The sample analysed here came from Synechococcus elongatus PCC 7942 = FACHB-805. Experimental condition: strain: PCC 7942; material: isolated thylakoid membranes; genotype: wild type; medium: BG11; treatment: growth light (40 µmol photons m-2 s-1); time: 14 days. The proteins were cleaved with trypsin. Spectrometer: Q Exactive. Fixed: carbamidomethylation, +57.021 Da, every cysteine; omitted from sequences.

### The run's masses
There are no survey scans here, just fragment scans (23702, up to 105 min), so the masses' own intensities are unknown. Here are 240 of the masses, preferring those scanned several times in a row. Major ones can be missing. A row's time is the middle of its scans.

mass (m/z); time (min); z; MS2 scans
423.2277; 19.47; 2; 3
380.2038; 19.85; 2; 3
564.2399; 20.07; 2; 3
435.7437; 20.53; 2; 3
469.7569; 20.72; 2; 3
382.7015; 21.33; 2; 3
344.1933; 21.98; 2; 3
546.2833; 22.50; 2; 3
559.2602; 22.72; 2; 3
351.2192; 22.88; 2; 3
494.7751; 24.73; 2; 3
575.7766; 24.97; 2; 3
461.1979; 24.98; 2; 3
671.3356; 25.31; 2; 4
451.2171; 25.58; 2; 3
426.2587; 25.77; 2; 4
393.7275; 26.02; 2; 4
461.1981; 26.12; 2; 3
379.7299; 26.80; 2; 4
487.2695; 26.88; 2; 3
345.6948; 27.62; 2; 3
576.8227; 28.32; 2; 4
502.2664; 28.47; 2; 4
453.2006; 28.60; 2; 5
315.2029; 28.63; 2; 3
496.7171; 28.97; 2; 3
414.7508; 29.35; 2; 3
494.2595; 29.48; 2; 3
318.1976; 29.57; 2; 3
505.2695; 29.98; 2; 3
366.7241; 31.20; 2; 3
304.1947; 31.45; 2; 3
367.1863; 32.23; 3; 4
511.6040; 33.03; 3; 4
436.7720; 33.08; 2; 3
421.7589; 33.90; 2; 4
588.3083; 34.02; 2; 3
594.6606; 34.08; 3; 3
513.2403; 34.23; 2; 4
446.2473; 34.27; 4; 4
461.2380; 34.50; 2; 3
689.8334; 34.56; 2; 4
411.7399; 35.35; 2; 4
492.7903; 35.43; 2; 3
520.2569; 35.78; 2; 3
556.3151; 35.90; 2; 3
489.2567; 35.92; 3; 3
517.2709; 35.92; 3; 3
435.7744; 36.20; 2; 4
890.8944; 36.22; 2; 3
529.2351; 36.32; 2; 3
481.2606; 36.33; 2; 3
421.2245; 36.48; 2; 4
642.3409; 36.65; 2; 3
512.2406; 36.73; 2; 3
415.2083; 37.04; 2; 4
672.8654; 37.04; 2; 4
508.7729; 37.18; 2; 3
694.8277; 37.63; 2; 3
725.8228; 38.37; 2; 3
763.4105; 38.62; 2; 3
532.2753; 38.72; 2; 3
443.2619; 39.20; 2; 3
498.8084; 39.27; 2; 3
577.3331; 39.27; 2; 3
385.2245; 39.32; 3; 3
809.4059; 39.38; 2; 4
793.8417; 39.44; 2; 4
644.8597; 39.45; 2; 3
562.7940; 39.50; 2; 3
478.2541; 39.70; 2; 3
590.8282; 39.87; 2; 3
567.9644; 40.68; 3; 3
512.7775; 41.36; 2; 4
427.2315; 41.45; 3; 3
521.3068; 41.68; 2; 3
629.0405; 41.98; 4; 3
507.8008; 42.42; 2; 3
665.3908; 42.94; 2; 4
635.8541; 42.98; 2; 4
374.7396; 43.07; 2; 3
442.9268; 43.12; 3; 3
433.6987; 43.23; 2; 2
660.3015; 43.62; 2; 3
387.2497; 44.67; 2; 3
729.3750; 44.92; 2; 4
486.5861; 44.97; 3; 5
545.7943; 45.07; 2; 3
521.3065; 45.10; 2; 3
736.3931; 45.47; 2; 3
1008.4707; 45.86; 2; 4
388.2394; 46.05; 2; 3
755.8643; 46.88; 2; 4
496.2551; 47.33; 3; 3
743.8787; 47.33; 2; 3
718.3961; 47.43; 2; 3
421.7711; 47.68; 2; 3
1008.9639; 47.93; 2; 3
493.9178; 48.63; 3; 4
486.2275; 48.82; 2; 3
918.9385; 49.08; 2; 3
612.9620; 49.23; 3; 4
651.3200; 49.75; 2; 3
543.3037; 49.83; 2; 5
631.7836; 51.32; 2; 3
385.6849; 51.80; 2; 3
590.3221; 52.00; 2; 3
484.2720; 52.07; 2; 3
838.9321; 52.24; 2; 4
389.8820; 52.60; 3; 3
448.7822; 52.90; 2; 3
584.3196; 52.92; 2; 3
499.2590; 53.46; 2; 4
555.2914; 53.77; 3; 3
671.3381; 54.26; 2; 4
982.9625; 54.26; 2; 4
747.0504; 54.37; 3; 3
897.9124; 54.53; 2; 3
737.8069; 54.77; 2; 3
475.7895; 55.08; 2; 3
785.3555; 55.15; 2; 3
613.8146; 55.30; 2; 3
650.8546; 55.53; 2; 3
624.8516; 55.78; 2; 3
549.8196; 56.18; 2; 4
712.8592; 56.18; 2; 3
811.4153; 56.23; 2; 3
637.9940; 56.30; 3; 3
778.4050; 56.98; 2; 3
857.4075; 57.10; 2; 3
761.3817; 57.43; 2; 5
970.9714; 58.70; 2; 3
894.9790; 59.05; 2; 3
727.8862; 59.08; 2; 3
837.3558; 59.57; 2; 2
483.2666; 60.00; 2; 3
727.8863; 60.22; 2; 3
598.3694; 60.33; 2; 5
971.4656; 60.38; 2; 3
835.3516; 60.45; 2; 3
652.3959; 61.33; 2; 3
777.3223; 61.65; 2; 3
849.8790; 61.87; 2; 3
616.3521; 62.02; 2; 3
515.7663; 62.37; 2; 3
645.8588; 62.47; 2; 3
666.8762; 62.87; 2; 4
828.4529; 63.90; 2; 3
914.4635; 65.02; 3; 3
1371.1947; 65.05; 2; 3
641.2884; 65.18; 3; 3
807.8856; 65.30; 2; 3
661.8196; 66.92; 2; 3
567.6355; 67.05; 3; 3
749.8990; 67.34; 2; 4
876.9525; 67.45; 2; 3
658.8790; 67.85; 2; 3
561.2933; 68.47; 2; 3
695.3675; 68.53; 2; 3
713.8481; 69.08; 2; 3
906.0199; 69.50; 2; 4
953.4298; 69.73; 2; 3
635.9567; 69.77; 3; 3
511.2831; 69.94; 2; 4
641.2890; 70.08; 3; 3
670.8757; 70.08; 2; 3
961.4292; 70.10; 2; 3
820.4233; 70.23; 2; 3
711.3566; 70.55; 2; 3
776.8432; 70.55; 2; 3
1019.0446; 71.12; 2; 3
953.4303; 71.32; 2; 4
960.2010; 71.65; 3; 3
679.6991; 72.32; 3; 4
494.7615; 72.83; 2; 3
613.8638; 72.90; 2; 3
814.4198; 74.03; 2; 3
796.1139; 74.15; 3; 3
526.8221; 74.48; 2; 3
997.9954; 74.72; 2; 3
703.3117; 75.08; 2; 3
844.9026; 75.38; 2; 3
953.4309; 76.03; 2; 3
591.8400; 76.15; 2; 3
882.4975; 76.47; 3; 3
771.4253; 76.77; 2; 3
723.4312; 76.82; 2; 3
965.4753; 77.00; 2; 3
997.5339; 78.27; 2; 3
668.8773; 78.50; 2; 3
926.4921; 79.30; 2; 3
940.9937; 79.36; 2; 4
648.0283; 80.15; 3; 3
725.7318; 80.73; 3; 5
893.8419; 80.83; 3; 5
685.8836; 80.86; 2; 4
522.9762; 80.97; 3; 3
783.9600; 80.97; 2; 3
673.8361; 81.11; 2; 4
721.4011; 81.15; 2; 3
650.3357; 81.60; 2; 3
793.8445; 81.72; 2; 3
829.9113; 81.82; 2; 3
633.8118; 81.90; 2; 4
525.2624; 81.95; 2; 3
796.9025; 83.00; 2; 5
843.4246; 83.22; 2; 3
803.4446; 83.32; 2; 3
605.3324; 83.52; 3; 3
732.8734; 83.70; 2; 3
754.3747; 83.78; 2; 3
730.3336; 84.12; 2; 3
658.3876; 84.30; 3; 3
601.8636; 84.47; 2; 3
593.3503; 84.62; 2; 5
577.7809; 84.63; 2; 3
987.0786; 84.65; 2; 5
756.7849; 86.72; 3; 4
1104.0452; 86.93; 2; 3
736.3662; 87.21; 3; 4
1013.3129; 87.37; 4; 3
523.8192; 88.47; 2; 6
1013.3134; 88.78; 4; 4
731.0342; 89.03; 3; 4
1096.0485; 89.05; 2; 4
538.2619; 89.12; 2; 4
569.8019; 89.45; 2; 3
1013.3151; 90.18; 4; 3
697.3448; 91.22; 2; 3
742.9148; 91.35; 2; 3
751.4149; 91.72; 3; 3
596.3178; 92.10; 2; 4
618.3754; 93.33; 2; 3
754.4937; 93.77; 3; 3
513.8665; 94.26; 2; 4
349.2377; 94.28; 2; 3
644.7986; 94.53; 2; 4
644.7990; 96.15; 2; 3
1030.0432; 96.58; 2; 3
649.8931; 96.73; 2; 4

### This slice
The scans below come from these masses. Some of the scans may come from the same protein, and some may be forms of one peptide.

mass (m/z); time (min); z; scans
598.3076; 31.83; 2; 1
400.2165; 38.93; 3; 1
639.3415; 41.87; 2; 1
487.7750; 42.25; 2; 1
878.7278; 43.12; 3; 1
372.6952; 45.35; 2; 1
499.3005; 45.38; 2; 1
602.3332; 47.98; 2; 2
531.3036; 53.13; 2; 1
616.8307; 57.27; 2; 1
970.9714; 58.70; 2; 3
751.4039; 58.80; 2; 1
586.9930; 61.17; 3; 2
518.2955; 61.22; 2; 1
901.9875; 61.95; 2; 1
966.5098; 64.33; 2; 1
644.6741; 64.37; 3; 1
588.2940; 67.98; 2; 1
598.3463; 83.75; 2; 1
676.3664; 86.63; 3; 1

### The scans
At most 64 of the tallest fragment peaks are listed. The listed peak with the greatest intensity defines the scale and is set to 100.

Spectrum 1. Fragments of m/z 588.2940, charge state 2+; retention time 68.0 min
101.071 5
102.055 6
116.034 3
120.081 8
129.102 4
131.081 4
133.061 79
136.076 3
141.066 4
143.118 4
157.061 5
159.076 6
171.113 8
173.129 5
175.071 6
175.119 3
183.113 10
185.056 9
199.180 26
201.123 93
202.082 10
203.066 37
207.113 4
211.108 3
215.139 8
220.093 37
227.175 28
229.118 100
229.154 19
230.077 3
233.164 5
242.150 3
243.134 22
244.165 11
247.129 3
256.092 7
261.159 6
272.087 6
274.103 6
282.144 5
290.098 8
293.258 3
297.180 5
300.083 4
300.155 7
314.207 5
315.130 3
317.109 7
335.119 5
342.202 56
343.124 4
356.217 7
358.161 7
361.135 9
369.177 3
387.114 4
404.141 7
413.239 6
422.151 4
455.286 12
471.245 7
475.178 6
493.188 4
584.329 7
Annotated peaks: no assignments
Top candidate: unknown

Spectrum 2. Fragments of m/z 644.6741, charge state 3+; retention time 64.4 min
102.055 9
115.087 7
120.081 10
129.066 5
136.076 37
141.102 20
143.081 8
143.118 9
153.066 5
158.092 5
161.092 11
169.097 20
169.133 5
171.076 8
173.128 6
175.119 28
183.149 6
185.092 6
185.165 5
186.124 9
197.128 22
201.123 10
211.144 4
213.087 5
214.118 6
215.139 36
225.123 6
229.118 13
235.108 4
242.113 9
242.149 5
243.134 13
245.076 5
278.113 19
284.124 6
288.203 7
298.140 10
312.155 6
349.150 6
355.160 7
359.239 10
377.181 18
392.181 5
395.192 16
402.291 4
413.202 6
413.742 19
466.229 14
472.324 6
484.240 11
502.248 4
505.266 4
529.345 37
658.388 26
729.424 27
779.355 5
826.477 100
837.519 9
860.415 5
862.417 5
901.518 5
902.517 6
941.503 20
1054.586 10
Annotated peaks: y1 +R (175.119); y2 +L (288.203); y3 +A (359.239); y4 +I (472.324); y5 +G (529.345); y6 +E (658.388); y7 +A (729.424); y8 +P (826.477); y8(2+) (413.742); y9 +D (941.503); y10 +L (1054.586); b2 +EI (243.134); b5 +STA (502.248); b7 +YN (779.355); y1-17 (158.092); b2-18 (225.123); b3-18 (312.155); b4-18 (413.202); b5-18 (484.240); b8-18 (860.415); a1 (102.055); a2 (215.139); internal PA-28 (141.102); internal PA (169.097); internal IS-28 (173.128); internal DP-28 (185.092); internal NV-28 (186.124); internal IS (201.123); internal DP (213.087); internal NV (214.118); internal LD (229.118); internal AY (235.108); internal GIA (242.149); internal YN (278.113); internal DPA (284.124); internal PAE (298.140); internal AYN (349.150); internal PAEG (355.160); internal YNV (377.181); Imm-Y (136.076)
Top candidate: EISTAYNVLDPAEGIALR, 99%
Source protein: thioredoxin-dependent peroxiredoxin (tpxA, Q7X4K8)

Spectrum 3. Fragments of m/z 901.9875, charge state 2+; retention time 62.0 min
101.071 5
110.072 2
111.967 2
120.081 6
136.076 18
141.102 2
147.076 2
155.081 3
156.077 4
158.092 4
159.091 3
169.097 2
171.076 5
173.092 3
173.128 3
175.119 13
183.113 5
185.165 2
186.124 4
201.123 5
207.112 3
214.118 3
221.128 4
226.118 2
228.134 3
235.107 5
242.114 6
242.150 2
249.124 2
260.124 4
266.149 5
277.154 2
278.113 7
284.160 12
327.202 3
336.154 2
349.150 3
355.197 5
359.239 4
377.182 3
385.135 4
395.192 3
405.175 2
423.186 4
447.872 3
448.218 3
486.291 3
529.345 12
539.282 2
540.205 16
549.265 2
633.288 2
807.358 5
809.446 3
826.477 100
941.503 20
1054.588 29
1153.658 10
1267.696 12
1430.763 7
Against scan 2, the neutral mass is about 129.04 Da lighter. Shared peaks include that scan's y1, y3, y5, y8, y9 and y10.
Annotated peaks: y1 +R (175.119); y3 +AL (359.239); y5 +GI (529.345); y8 +PAE (826.477); y9 +D (941.503); y10 +L (1054.588); y11 +V (1153.658); y12 +N (1267.696); y13 +Y (1430.763); b2 +IS (201.123); y1-17 (158.092); y8-17 (809.446); b2-18 (183.113); b3-18 (284.160); b4-18 (355.197); b6-17 (633.288); a2 (173.128); internal PA-28 (141.102); internal TA-18 (155.081); internal PA (169.097); internal TA (173.092); internal NV-28 (186.124); internal AY-28 (207.112); internal NV (214.118); internal AY (235.107); internal STA-18 (242.114); internal GIA (242.150); internal STA (260.124); internal YN (278.113); internal NVL (327.202); internal TAY (336.154); internal AYN (349.150); internal YNV (377.182); internal STAY (423.186); internal AYNV (448.218); internal PAEGIA (539.282); Imm-Y (136.076)
Top candidate: ISTAYNVLDPAEGIALR, 99%
Source protein: thioredoxin-dependent peroxiredoxin (tpxA, Q7X4K8)

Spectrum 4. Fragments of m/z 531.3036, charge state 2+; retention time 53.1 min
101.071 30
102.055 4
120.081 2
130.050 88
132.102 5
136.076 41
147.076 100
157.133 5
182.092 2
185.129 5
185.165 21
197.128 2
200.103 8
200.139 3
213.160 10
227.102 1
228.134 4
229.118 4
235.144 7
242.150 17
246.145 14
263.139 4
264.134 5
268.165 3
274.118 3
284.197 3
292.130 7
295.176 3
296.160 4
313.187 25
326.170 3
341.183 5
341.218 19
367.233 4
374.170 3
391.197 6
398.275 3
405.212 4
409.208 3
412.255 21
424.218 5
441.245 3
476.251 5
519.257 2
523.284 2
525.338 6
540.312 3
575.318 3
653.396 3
Annotated peaks: y1 +Q (147.076); y2 +V (246.145); y3 +Y (409.208); b2 +VL (213.160); b3 +Q (341.218); b4 +A (412.255); b5 +I (525.338); b6 +Q (653.396); y1-17 (130.050); y2-18 (228.134); y2-17 (229.118); y3-18 (391.197); y4-18 (519.257); a2 (185.165); internal AI-28 (157.133); internal AI (185.129); internal QA (200.103); internal YV-28 (235.144); internal LQ (242.150); internal YV (263.139); internal QY-28 (264.134); internal QY (292.130); internal LQA (313.187); internal IQY (405.212); internal QAIQ (441.245); internal AIQY (476.251); Imm-Q (101.071); Imm-Y (136.076)
Top candidate: VLQAIQYVQ, 99%
Source protein: thioredoxin-dependent peroxiredoxin (tpxA, Q7X4K8)

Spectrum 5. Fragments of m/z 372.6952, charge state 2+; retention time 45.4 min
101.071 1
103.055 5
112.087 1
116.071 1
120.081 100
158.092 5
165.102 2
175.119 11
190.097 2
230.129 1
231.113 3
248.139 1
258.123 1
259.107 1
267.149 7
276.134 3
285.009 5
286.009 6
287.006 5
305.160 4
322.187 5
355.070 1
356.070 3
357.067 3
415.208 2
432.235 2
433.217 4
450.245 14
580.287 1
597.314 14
Annotated peaks: no assignments
Top candidate: unknown

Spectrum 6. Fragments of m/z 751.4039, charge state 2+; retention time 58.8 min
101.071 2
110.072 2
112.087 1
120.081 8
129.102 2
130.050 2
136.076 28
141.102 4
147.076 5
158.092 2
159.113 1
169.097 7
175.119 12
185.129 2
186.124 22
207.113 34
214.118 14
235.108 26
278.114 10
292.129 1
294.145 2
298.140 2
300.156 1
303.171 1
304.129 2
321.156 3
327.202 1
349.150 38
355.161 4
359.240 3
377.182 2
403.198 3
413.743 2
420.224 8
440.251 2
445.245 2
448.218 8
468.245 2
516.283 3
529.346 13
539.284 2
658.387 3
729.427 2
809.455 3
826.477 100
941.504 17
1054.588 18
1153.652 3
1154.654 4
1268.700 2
Compared with scan 3, the neutral mass is about 301.17 Da lighter. Shared peaks include scan 3's y1, y3, y5, y8, y9, y10 and y11.
Annotated peaks: y1 +R (175.119); y3 +AL (359.240); y5 +GI (529.346); y6 +E (658.387); y7 +A (729.427); y8 +P (826.477); y8(2+) (413.743); y9 +D (941.504); y10 +L (1054.588); y11 +V (1153.652); b2 +AY (235.108); b3 +N (349.150); b4 +V (448.218); y1-17 (158.092); y8-17 (809.455); a2 (207.113); a3 (321.156); a4 (420.224); internal PA-28 (141.102); internal PA (169.097); internal IA (185.129); internal NV-28 (186.124); internal NV (214.118); internal YN (278.114); internal PAE (298.140); internal EGI (300.156); internal NVL (327.202); internal PAEG (355.161); internal YNV (377.182); internal PAEGI (468.245); internal PAEGIA (539.284); Imm-R-17 (112.087); Imm-Y (136.076); y11 isotope (1154.654)
Top candidate: AYNVLDPAEGIALR, 99%
Source protein: thioredoxin-dependent peroxiredoxin (tpxA, Q7X4K8)

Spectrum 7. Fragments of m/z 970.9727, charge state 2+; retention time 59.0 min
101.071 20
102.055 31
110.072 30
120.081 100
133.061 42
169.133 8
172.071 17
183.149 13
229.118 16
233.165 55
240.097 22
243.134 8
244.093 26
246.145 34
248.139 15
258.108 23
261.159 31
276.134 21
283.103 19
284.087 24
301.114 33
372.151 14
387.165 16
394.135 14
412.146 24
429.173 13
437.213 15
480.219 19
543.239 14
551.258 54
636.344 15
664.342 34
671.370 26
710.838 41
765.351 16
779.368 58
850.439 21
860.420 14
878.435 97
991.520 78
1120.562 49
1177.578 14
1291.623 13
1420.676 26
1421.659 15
Annotated peaks: no assignments
Top candidate: not identified

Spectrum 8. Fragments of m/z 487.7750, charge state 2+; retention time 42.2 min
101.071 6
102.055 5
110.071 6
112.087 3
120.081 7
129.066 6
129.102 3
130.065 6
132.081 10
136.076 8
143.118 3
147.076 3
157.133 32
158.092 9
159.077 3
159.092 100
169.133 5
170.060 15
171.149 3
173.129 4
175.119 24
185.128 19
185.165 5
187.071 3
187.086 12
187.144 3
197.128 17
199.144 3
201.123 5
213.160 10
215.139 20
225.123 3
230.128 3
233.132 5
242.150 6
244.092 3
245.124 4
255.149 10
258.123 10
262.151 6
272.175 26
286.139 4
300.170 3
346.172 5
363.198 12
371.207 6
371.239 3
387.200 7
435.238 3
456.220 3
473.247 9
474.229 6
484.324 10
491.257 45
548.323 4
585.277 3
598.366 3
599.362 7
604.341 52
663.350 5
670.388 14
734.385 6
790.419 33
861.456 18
Annotated peaks: y1 +R (175.119); y2 +S (262.151); y3 +T (363.198); y4 +Q (491.257); y5 +I (604.341); y6 +W (790.419); y7 +A (861.456); b2 +LA (185.128); b3 +W (371.207); y1-17 (158.092); y2-17 (245.124); y3-17 (346.172); y4-18 (473.247); y4-17 (474.229); y6-17(2+) (387.200); a2 (157.133); internal AW-28 (230.128); internal IQ (242.150); internal AW (258.123); internal WI-28 (272.175); internal WI (300.170); Imm-Q (101.071); Imm-R-17 (112.087); Imm-W (159.092)
Top candidate: LAWIQTSR, 99%
Source protein: thioredoxin-dependent peroxiredoxin (tpxA, Q7X4K8)

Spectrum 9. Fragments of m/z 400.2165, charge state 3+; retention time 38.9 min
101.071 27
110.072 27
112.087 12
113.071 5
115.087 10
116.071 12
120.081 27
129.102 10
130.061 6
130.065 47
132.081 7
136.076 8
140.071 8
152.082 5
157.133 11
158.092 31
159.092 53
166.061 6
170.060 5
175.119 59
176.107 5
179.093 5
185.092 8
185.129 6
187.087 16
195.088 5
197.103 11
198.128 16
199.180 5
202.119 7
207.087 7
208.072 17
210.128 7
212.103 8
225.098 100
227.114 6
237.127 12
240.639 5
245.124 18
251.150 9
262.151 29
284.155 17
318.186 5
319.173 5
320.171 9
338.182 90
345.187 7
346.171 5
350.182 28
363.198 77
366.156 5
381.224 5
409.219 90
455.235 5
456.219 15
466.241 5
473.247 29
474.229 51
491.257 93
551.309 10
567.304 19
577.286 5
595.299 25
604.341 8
Compared with scan 8, the neutral mass is about 224.09 Da heavier. Shared peaks include that scan's y1, y2, y3, y4 and y5. Shifted by that mass: that scan's b2 to 409.219 (b4 here), b3 to 595.299 (b5 here).
Annotated peaks: y1 +R (175.119); y2 +S (262.151); y3 +T (363.198); y4 +Q (491.257); y5 +I (604.341); b2 +SH (225.098); b3 +L (338.182); b4 +A (409.219); b5 +W (595.299); y1-17 (158.092); y2-17 (245.124); y3-18 (345.187); y3-17 (346.171); y4-18 (473.247); y4-17 (474.229); y4-18(2+) (237.127); b2-18 (207.087); b3-18 (320.171); b5-18 (577.286); a2 (197.103); a4 (381.224); a5 (567.304); internal LA-28 (157.133); internal LA (185.129); internal HL (251.150); Imm-Q (101.071); Imm-H (110.072); Imm-R-17 (112.087); Imm-W (159.092)
Top candidate: SHLAWIQTSR, 99%
Source protein: thioredoxin-dependent peroxiredoxin (tpxA, Q7X4K8)

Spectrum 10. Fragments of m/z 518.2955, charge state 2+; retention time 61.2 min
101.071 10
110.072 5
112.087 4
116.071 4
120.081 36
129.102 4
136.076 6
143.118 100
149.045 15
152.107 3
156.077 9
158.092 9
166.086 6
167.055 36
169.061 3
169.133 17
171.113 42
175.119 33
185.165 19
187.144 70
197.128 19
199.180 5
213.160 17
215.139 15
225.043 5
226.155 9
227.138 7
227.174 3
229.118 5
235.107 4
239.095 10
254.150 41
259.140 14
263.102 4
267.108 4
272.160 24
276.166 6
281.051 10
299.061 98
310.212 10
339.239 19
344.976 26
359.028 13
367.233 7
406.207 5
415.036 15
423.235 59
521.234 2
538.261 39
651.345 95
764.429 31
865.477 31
Annotated peaks: y1 +R (175.119); y2 +T (276.166); y3 +F (423.235); y4 +D (538.261); y5 +L (651.345); y6 +I (764.429); y7 +T (865.477); b2 +GL (171.113); b3 +T (272.160); y1-17 (158.092); y2-17 (259.140); y3-17 (406.207); y4-17 (521.234); b3-18 (254.150); b4-18 (367.233); a2 (143.118); internal LT-28 (187.144); internal LT-18 (197.128); internal IL-28 (199.180); internal LT (215.139); internal IL (227.174); internal LD (229.118); internal DF-28 (235.107); internal DF (263.102); Imm-R-17 (112.087); Imm-F (120.081)
Top candidate: GLTILDFTR, 99%
Source protein: Permease YjgP/YjgQ (Synpcc7942_0512, Q31QX5)

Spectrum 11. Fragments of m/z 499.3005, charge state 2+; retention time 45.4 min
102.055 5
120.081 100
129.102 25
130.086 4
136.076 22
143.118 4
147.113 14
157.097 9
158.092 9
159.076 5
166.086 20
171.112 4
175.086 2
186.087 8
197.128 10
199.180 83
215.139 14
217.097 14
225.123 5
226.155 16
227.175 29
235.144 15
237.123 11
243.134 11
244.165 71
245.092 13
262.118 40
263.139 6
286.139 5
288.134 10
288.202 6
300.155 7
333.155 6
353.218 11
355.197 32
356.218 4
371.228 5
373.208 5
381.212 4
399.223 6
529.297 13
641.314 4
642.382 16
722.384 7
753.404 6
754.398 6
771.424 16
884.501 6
Annotated peaks: y1 +K (147.113); y2 +P (244.165); y3 +E (373.208); y5 +GV (529.297); y6 +L (642.382); y7 +E (771.424); y8 +L (884.501); b2 +LL (227.175); b3 +E (356.218); y1-18 (129.102); y1-17 (130.086); y2-18 (226.155); y3-18 (355.197); y7-17 (754.398); a2 (199.180); internal LG-28 (143.118); internal GV (157.097); internal LG (171.112); internal LE-28 (215.139); internal LE-18 (225.123); internal LE (243.134); internal GVE (286.139); internal ELG (300.155); internal ELGV (399.223); Imm-E (102.055)
Top candidate: LLELGVEPK, 99%
Source protein: Uncharacterized protein (Synpcc7942_2507, Q31K82)

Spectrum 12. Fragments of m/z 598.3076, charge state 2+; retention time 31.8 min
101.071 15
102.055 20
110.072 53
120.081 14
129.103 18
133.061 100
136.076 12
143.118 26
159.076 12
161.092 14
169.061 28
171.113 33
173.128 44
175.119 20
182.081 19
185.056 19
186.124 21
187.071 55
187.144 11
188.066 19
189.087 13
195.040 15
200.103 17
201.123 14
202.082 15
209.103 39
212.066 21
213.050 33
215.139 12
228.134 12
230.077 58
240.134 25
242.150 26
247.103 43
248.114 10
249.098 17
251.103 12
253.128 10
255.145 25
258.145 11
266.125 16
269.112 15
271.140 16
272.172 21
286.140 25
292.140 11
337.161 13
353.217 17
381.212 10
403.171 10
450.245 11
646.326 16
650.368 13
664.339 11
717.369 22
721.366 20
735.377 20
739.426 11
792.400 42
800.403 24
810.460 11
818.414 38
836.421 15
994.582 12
Annotated peaks: y1 +N (133.061); y2 +N (247.103); b2 +EG (187.071); b3 +V (286.140); b6 +IQH (664.339); b7 +A (735.377); b8 +T (836.421); y2-17 (230.077); b2-18 (169.061); b4-18 (381.212); b6-18 (646.326); b7-18 (717.369); b8-18 (818.414); a1 (102.055); a2 (159.076); a3 (258.145); internal QHA (337.161); internal IQHA (450.245); Imm-Q (101.071); Imm-H (110.072)
Top candidate: EGVIQHATINN, 99%
Source protein: thioredoxin-dependent peroxiredoxin (tpxA, Q7X4K8)

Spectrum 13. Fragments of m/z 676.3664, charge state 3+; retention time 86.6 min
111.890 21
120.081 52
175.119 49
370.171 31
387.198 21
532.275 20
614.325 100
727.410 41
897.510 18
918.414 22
Annotated peaks: y1 +R (175.119); y3 +PD (387.198); y6 +GAV (614.325); y7 +L (727.410); y9 +AV (897.510); b5 (532.275); b9 (918.414); y3-17 (370.171); Imm-F (120.081)
Top candidate: VDFGIAEADIVAVLGAVPDR, 90%
Source protein: Bifunctional NAD(P)H-hydrate repair enzyme (nnrE, Q31NR6)

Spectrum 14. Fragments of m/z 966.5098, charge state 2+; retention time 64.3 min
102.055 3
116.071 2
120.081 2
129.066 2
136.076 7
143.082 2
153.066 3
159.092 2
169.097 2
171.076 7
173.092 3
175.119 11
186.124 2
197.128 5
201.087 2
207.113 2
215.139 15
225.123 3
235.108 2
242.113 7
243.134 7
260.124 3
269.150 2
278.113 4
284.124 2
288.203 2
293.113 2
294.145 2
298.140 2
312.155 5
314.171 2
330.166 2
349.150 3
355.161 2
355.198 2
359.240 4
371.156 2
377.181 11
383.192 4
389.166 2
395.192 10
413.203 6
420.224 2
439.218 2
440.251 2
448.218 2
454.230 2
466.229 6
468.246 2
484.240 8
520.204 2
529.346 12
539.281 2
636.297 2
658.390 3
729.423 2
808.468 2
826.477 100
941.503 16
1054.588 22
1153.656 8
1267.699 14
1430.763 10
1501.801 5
The same neutral mass as scan 2, in a different charge state and at about the same time. Shared peaks include scan 2's y2, y3, y5, y6, y7, y8, y9 and y10.
Annotated peaks: y1 +R (175.119); y2 +L (288.203); y3 +A (359.240); y5 +GI (529.346); y6 +E (658.390); y7 +A (729.423); y8 +P (826.477); y9 +D (941.503); y10 +L (1054.588); y11 +V (1153.656); y12 +N (1267.699); y13 +Y (1430.763); y14 +A (1501.801); b2 +EI (243.134); b3 +S (330.166); y8-18 (808.468); b2-18 (225.123); b3-18 (312.155); b4-18 (413.203); b5-18 (484.240); a1 (102.055); a2 (215.139); internal PA (169.097); internal TA (173.092); internal AE (201.087); internal AY-28 (207.113); internal AY (235.108); internal STA-18 (242.113); internal STA (260.124); internal YN (278.113); internal DPA (284.124); internal PAE (298.140); internal AYN (349.150); internal PAEG (355.161); internal YNV (377.181); internal AYNV (448.218); internal PAEGI (468.246); internal PAEGIA (539.281); Imm-Y (136.076)
Top candidate: EISTAYNVLDPAEGIALR, 99%
Source protein: thioredoxin-dependent peroxiredoxin (tpxA, Q7X4K8)

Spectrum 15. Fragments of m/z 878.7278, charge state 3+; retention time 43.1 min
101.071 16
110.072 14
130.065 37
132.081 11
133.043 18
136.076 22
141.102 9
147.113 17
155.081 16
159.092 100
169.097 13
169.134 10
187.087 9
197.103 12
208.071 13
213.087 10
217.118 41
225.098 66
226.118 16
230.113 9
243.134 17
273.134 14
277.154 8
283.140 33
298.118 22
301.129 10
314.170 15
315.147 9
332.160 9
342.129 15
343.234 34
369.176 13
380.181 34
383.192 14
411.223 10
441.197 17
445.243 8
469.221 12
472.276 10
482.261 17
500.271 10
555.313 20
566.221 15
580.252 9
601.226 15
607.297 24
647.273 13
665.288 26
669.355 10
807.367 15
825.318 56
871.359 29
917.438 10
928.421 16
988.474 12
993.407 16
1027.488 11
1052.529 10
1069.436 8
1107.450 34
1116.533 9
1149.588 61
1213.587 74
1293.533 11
Annotated peaks: y1 +K (147.113); y3 +PV (343.234); y5 +PD (555.313); y6 +N (669.355); y8 +TM(ox) (917.438); y9 +A (988.474); y11 +GA (1116.533); y12 +P (1213.587); y12(2+) (607.297); b2 +SH (225.098); b5 +PDE (566.221); b6 +V (665.288); b7 +C (825.318); b9 +PA (993.407); b10 +N (1107.450); b11 +W (1293.533); b11(2+) (647.273); y11-64 (1052.529); y12-64 (1149.588); a2 (197.103); internal PA-28 (141.102); internal PG (155.081); internal PA (169.097); internal PD (213.087); internal QP (226.118); internal NW-28 (273.134); internal PAN (283.140); internal NW (301.129); internal WQ (315.147); internal PDE (342.129); internal PDEV (441.197); internal PANW (469.221); internal PDEVC (601.226); Imm-Q (101.071); Imm-H (110.072); Imm-C(cam) (133.043); Imm-W (159.092)
Top candidate: SHPDEVCPANWQPGAATM(ox)NPDPVK, 99%
Source protein: thioredoxin-dependent peroxiredoxin (tpxA, Q7X4K8)

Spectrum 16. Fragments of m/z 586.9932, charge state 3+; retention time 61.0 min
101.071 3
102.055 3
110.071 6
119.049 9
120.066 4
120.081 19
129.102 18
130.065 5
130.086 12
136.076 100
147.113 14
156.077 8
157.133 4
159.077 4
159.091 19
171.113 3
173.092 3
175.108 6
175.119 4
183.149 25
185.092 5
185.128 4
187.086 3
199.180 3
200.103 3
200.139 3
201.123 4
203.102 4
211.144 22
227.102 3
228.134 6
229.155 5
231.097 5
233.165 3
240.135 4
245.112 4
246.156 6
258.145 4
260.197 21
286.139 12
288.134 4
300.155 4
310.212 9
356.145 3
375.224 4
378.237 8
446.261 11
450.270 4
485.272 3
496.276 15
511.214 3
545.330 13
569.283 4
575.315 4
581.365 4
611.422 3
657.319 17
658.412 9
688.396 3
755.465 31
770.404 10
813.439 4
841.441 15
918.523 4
Annotated peaks: y1 +K (147.113); y2 +L (260.197); y3 +D (375.224); y4 +A (446.261); y5 +V (545.330); y6 +L (658.412); y7 +P (755.465); y7(2+) (378.237); y8 +Y (918.523); b2 +KE (258.145); b5 +GGL (485.272); b7 +GD (657.319); b8 +L (770.404); b9 +A (841.441); y1-18 (129.102); y1-17 (130.086); b2-18 (240.135); internal LA-28 (157.133); internal GL (171.113); internal PL-28 (183.149); internal LA (185.128); internal PL (211.144); internal GGL (228.134); internal LGD (286.139); internal DLA (300.155); internal PLV (310.212); internal PLVAD (496.276); Imm-E (102.055); Imm-Y (136.076)
Top candidate: KEGGLGDLAYPLVADLK, 99%
Source protein: thioredoxin-dependent peroxiredoxin (tpxA, Q7X4K8)

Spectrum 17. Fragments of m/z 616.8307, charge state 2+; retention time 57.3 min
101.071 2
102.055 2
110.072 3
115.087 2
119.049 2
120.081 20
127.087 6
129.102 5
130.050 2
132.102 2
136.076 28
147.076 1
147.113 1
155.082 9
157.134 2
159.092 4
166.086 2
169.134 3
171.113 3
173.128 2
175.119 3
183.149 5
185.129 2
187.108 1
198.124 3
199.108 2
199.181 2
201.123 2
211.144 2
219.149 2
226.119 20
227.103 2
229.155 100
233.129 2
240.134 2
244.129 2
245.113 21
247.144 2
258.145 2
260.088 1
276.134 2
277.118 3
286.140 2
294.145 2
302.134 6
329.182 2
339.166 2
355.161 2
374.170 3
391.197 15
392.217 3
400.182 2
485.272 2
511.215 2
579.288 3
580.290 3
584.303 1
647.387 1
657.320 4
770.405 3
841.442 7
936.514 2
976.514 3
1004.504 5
Relative to scan 16, this peptide measures about 526.31 Da lighter. Shared peaks include scan 16's b2, b5, b7, b8 and b9. Shifted by that mass: scan 16's y6 to 132.102 (y1 here), y7 to 229.155 (y2 here), y8 to 392.217 (y3 here).
Annotated peaks: y1 +L (132.102); y2 +P (229.155); y3 +Y (392.217); b2 +KE (258.145); b5 +GGL (485.272); b7 +GD (657.320); b8 +L (770.405); b9 +A (841.442); b10 +Y (1004.504); y2-18 (211.144); b2-18 (240.134); b4-17 (355.161); a10 (976.514); internal LA-28 (157.134); internal GL (171.113); internal LA (185.129); internal LGD (286.140); Imm-E (102.055); Imm-Y (136.076)
Top candidate: KEGGLGDLAYPL, 99%
Source protein: thioredoxin-dependent peroxiredoxin (tpxA, Q7X4K8)

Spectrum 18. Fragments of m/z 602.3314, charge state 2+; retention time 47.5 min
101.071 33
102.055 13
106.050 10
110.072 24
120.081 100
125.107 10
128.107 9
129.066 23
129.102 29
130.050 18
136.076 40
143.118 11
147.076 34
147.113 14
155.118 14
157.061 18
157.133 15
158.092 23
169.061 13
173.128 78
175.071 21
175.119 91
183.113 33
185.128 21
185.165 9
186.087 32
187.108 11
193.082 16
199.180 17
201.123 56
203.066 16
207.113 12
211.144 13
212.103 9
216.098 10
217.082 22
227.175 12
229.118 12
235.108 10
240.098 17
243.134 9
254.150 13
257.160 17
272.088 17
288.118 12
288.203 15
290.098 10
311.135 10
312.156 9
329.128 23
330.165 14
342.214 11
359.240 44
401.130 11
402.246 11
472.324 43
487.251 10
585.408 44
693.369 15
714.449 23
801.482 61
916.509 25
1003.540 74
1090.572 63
Annotated peaks: y1 +R (175.119); y2 +L (288.203); y3 +A (359.240); y4 +I (472.324); y5 +L (585.408); y6 +E (714.449); y7 +S (801.482); y8 +D (916.509); y9 +S (1003.540); y10 +S (1090.572); b2 +LS (201.123); y1-17 (158.092); y3-17 (342.214); b2-18 (183.113); a2 (173.128); internal SS-28 (147.076); internal SS-18 (157.061); internal IA-28 (157.133); internal SS (175.071); internal IA (185.128); internal LI-28 (199.180); internal SD (203.066); internal SE (217.082); internal LI (227.175); internal EL (243.134); internal SSD-18 (272.088); internal SSD (290.098); internal SEL-18 (312.156); internal SEL (330.165); Imm-E (102.055)
Top candidate: LSSDSELIALR, 99%
Source protein: Permease YjgP/YjgQ (Synpcc7942_0512, Q31QX5)

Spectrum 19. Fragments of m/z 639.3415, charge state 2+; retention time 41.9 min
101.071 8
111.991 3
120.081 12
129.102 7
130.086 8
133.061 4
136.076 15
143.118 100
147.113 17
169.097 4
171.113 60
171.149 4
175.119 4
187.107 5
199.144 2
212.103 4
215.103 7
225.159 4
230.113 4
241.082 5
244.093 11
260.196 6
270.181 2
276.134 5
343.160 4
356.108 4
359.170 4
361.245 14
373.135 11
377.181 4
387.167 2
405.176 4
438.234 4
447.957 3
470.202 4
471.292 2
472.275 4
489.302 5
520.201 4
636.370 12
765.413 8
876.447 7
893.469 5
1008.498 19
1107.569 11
Annotated peaks: y1 +K (147.113); y2 +I (260.196); y3 +T (361.245); y4 +Q (489.302); y5 +F (636.370); y6 +E (765.413); y7 +Q (893.469); y8 +D (1008.498); y9 +V (1107.569); b2 +AV (171.113); b3 +V (270.181); y1-18 (129.102); y1-17 (130.086); y4-18 (471.292); y4-17 (472.275); y7-17 (876.447); y7-18(2+) (438.234); a2 (143.118); internal VV-28 (171.149); internal VD-28 (187.107); internal VV (199.144); internal QT-18 (212.103); internal VD (215.103); internal QT (230.113); internal DQ (244.093); internal FQ (276.134); internal VDQ (343.160); internal FQT-18 (359.170); internal DQE (373.135); internal FQT (377.181); internal QEF-18 (387.167); internal QEF (405.176); internal DQEF (520.201); Imm-Q (101.071); Imm-F (120.081)
Top candidate: AVVDQEFQTIK, 99%
Source protein: thioredoxin-dependent peroxiredoxin (tpxA, Q7X4K8)

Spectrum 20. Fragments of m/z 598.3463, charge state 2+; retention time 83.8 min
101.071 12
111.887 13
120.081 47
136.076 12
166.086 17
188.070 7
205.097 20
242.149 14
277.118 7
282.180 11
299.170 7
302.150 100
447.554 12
Annotated peaks: y1 +W (205.097); y2 +P (302.150); b3 +QGL (299.170); a1 (101.071); internal LQ (242.149)
Top candidate: QGLLQLVAAPW, 75%; or something else, 25%
Source protein: Bifunctional NAD(P)H-hydrate repair enzyme (nnrE, Q31NR6), if the peptide is right

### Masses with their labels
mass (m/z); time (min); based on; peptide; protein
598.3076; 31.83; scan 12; EGVIQHATINN; tpxA
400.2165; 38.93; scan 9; SHLAWIQTSR; tpxA
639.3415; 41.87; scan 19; AVVDQEFQTIK; tpxA
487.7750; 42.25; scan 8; LAWIQTSR; tpxA
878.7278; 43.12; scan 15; SHPDEVCPANWQPGAATM(ox)NPDPVK; tpxA
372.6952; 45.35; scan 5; no label; -
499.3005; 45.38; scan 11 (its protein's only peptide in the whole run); LLELGVEPK; Uncharacterized protein (Q31K82) (rests on one peptide)
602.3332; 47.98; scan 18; LSSDSELIALR; Permease YjgP/YjgQ (Q31QX5)
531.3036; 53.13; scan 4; VLQAIQYVQ; tpxA
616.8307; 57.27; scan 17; KEGGLGDLAYPL; tpxA
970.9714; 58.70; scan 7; no label; -
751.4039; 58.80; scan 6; AYNVLDPAEGIALR; tpxA
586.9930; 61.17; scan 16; KEGGLGDLAYPLVADLK; tpxA
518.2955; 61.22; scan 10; GLTILDFTR; Permease YjgP/YjgQ (Q31QX5)
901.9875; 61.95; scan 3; ISTAYNVLDPAEGIALR; tpxA
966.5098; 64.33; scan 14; EISTAYNVLDPAEGIALR; tpxA
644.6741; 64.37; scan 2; EISTAYNVLDPAEGIALR; tpxA
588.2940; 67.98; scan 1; no label; -
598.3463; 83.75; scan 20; QGLLQLVAAPW (uncertain); nnrE, if the peptide is right
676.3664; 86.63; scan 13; VDFGIAEADIVAVLGAVPDR; nnrE

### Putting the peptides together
- Scans 2, 3, 4, 6, 8, 9, 12, 14, 15, 16, 17 and 19: 11 peptides of thioredoxin-dependent peroxiredoxin (tpxA, Q7X4K8). These scans cover residues 19-29, 82-108, 110-127, 135-145 and 158-190 of its 198 residues.
- Scans 10 and 18: 2 peptides of Permease YjgP/YjgQ (Synpcc7942_0512, Q31QX5). These scans cover residues 107-117 and 205-213 of its 394 residues.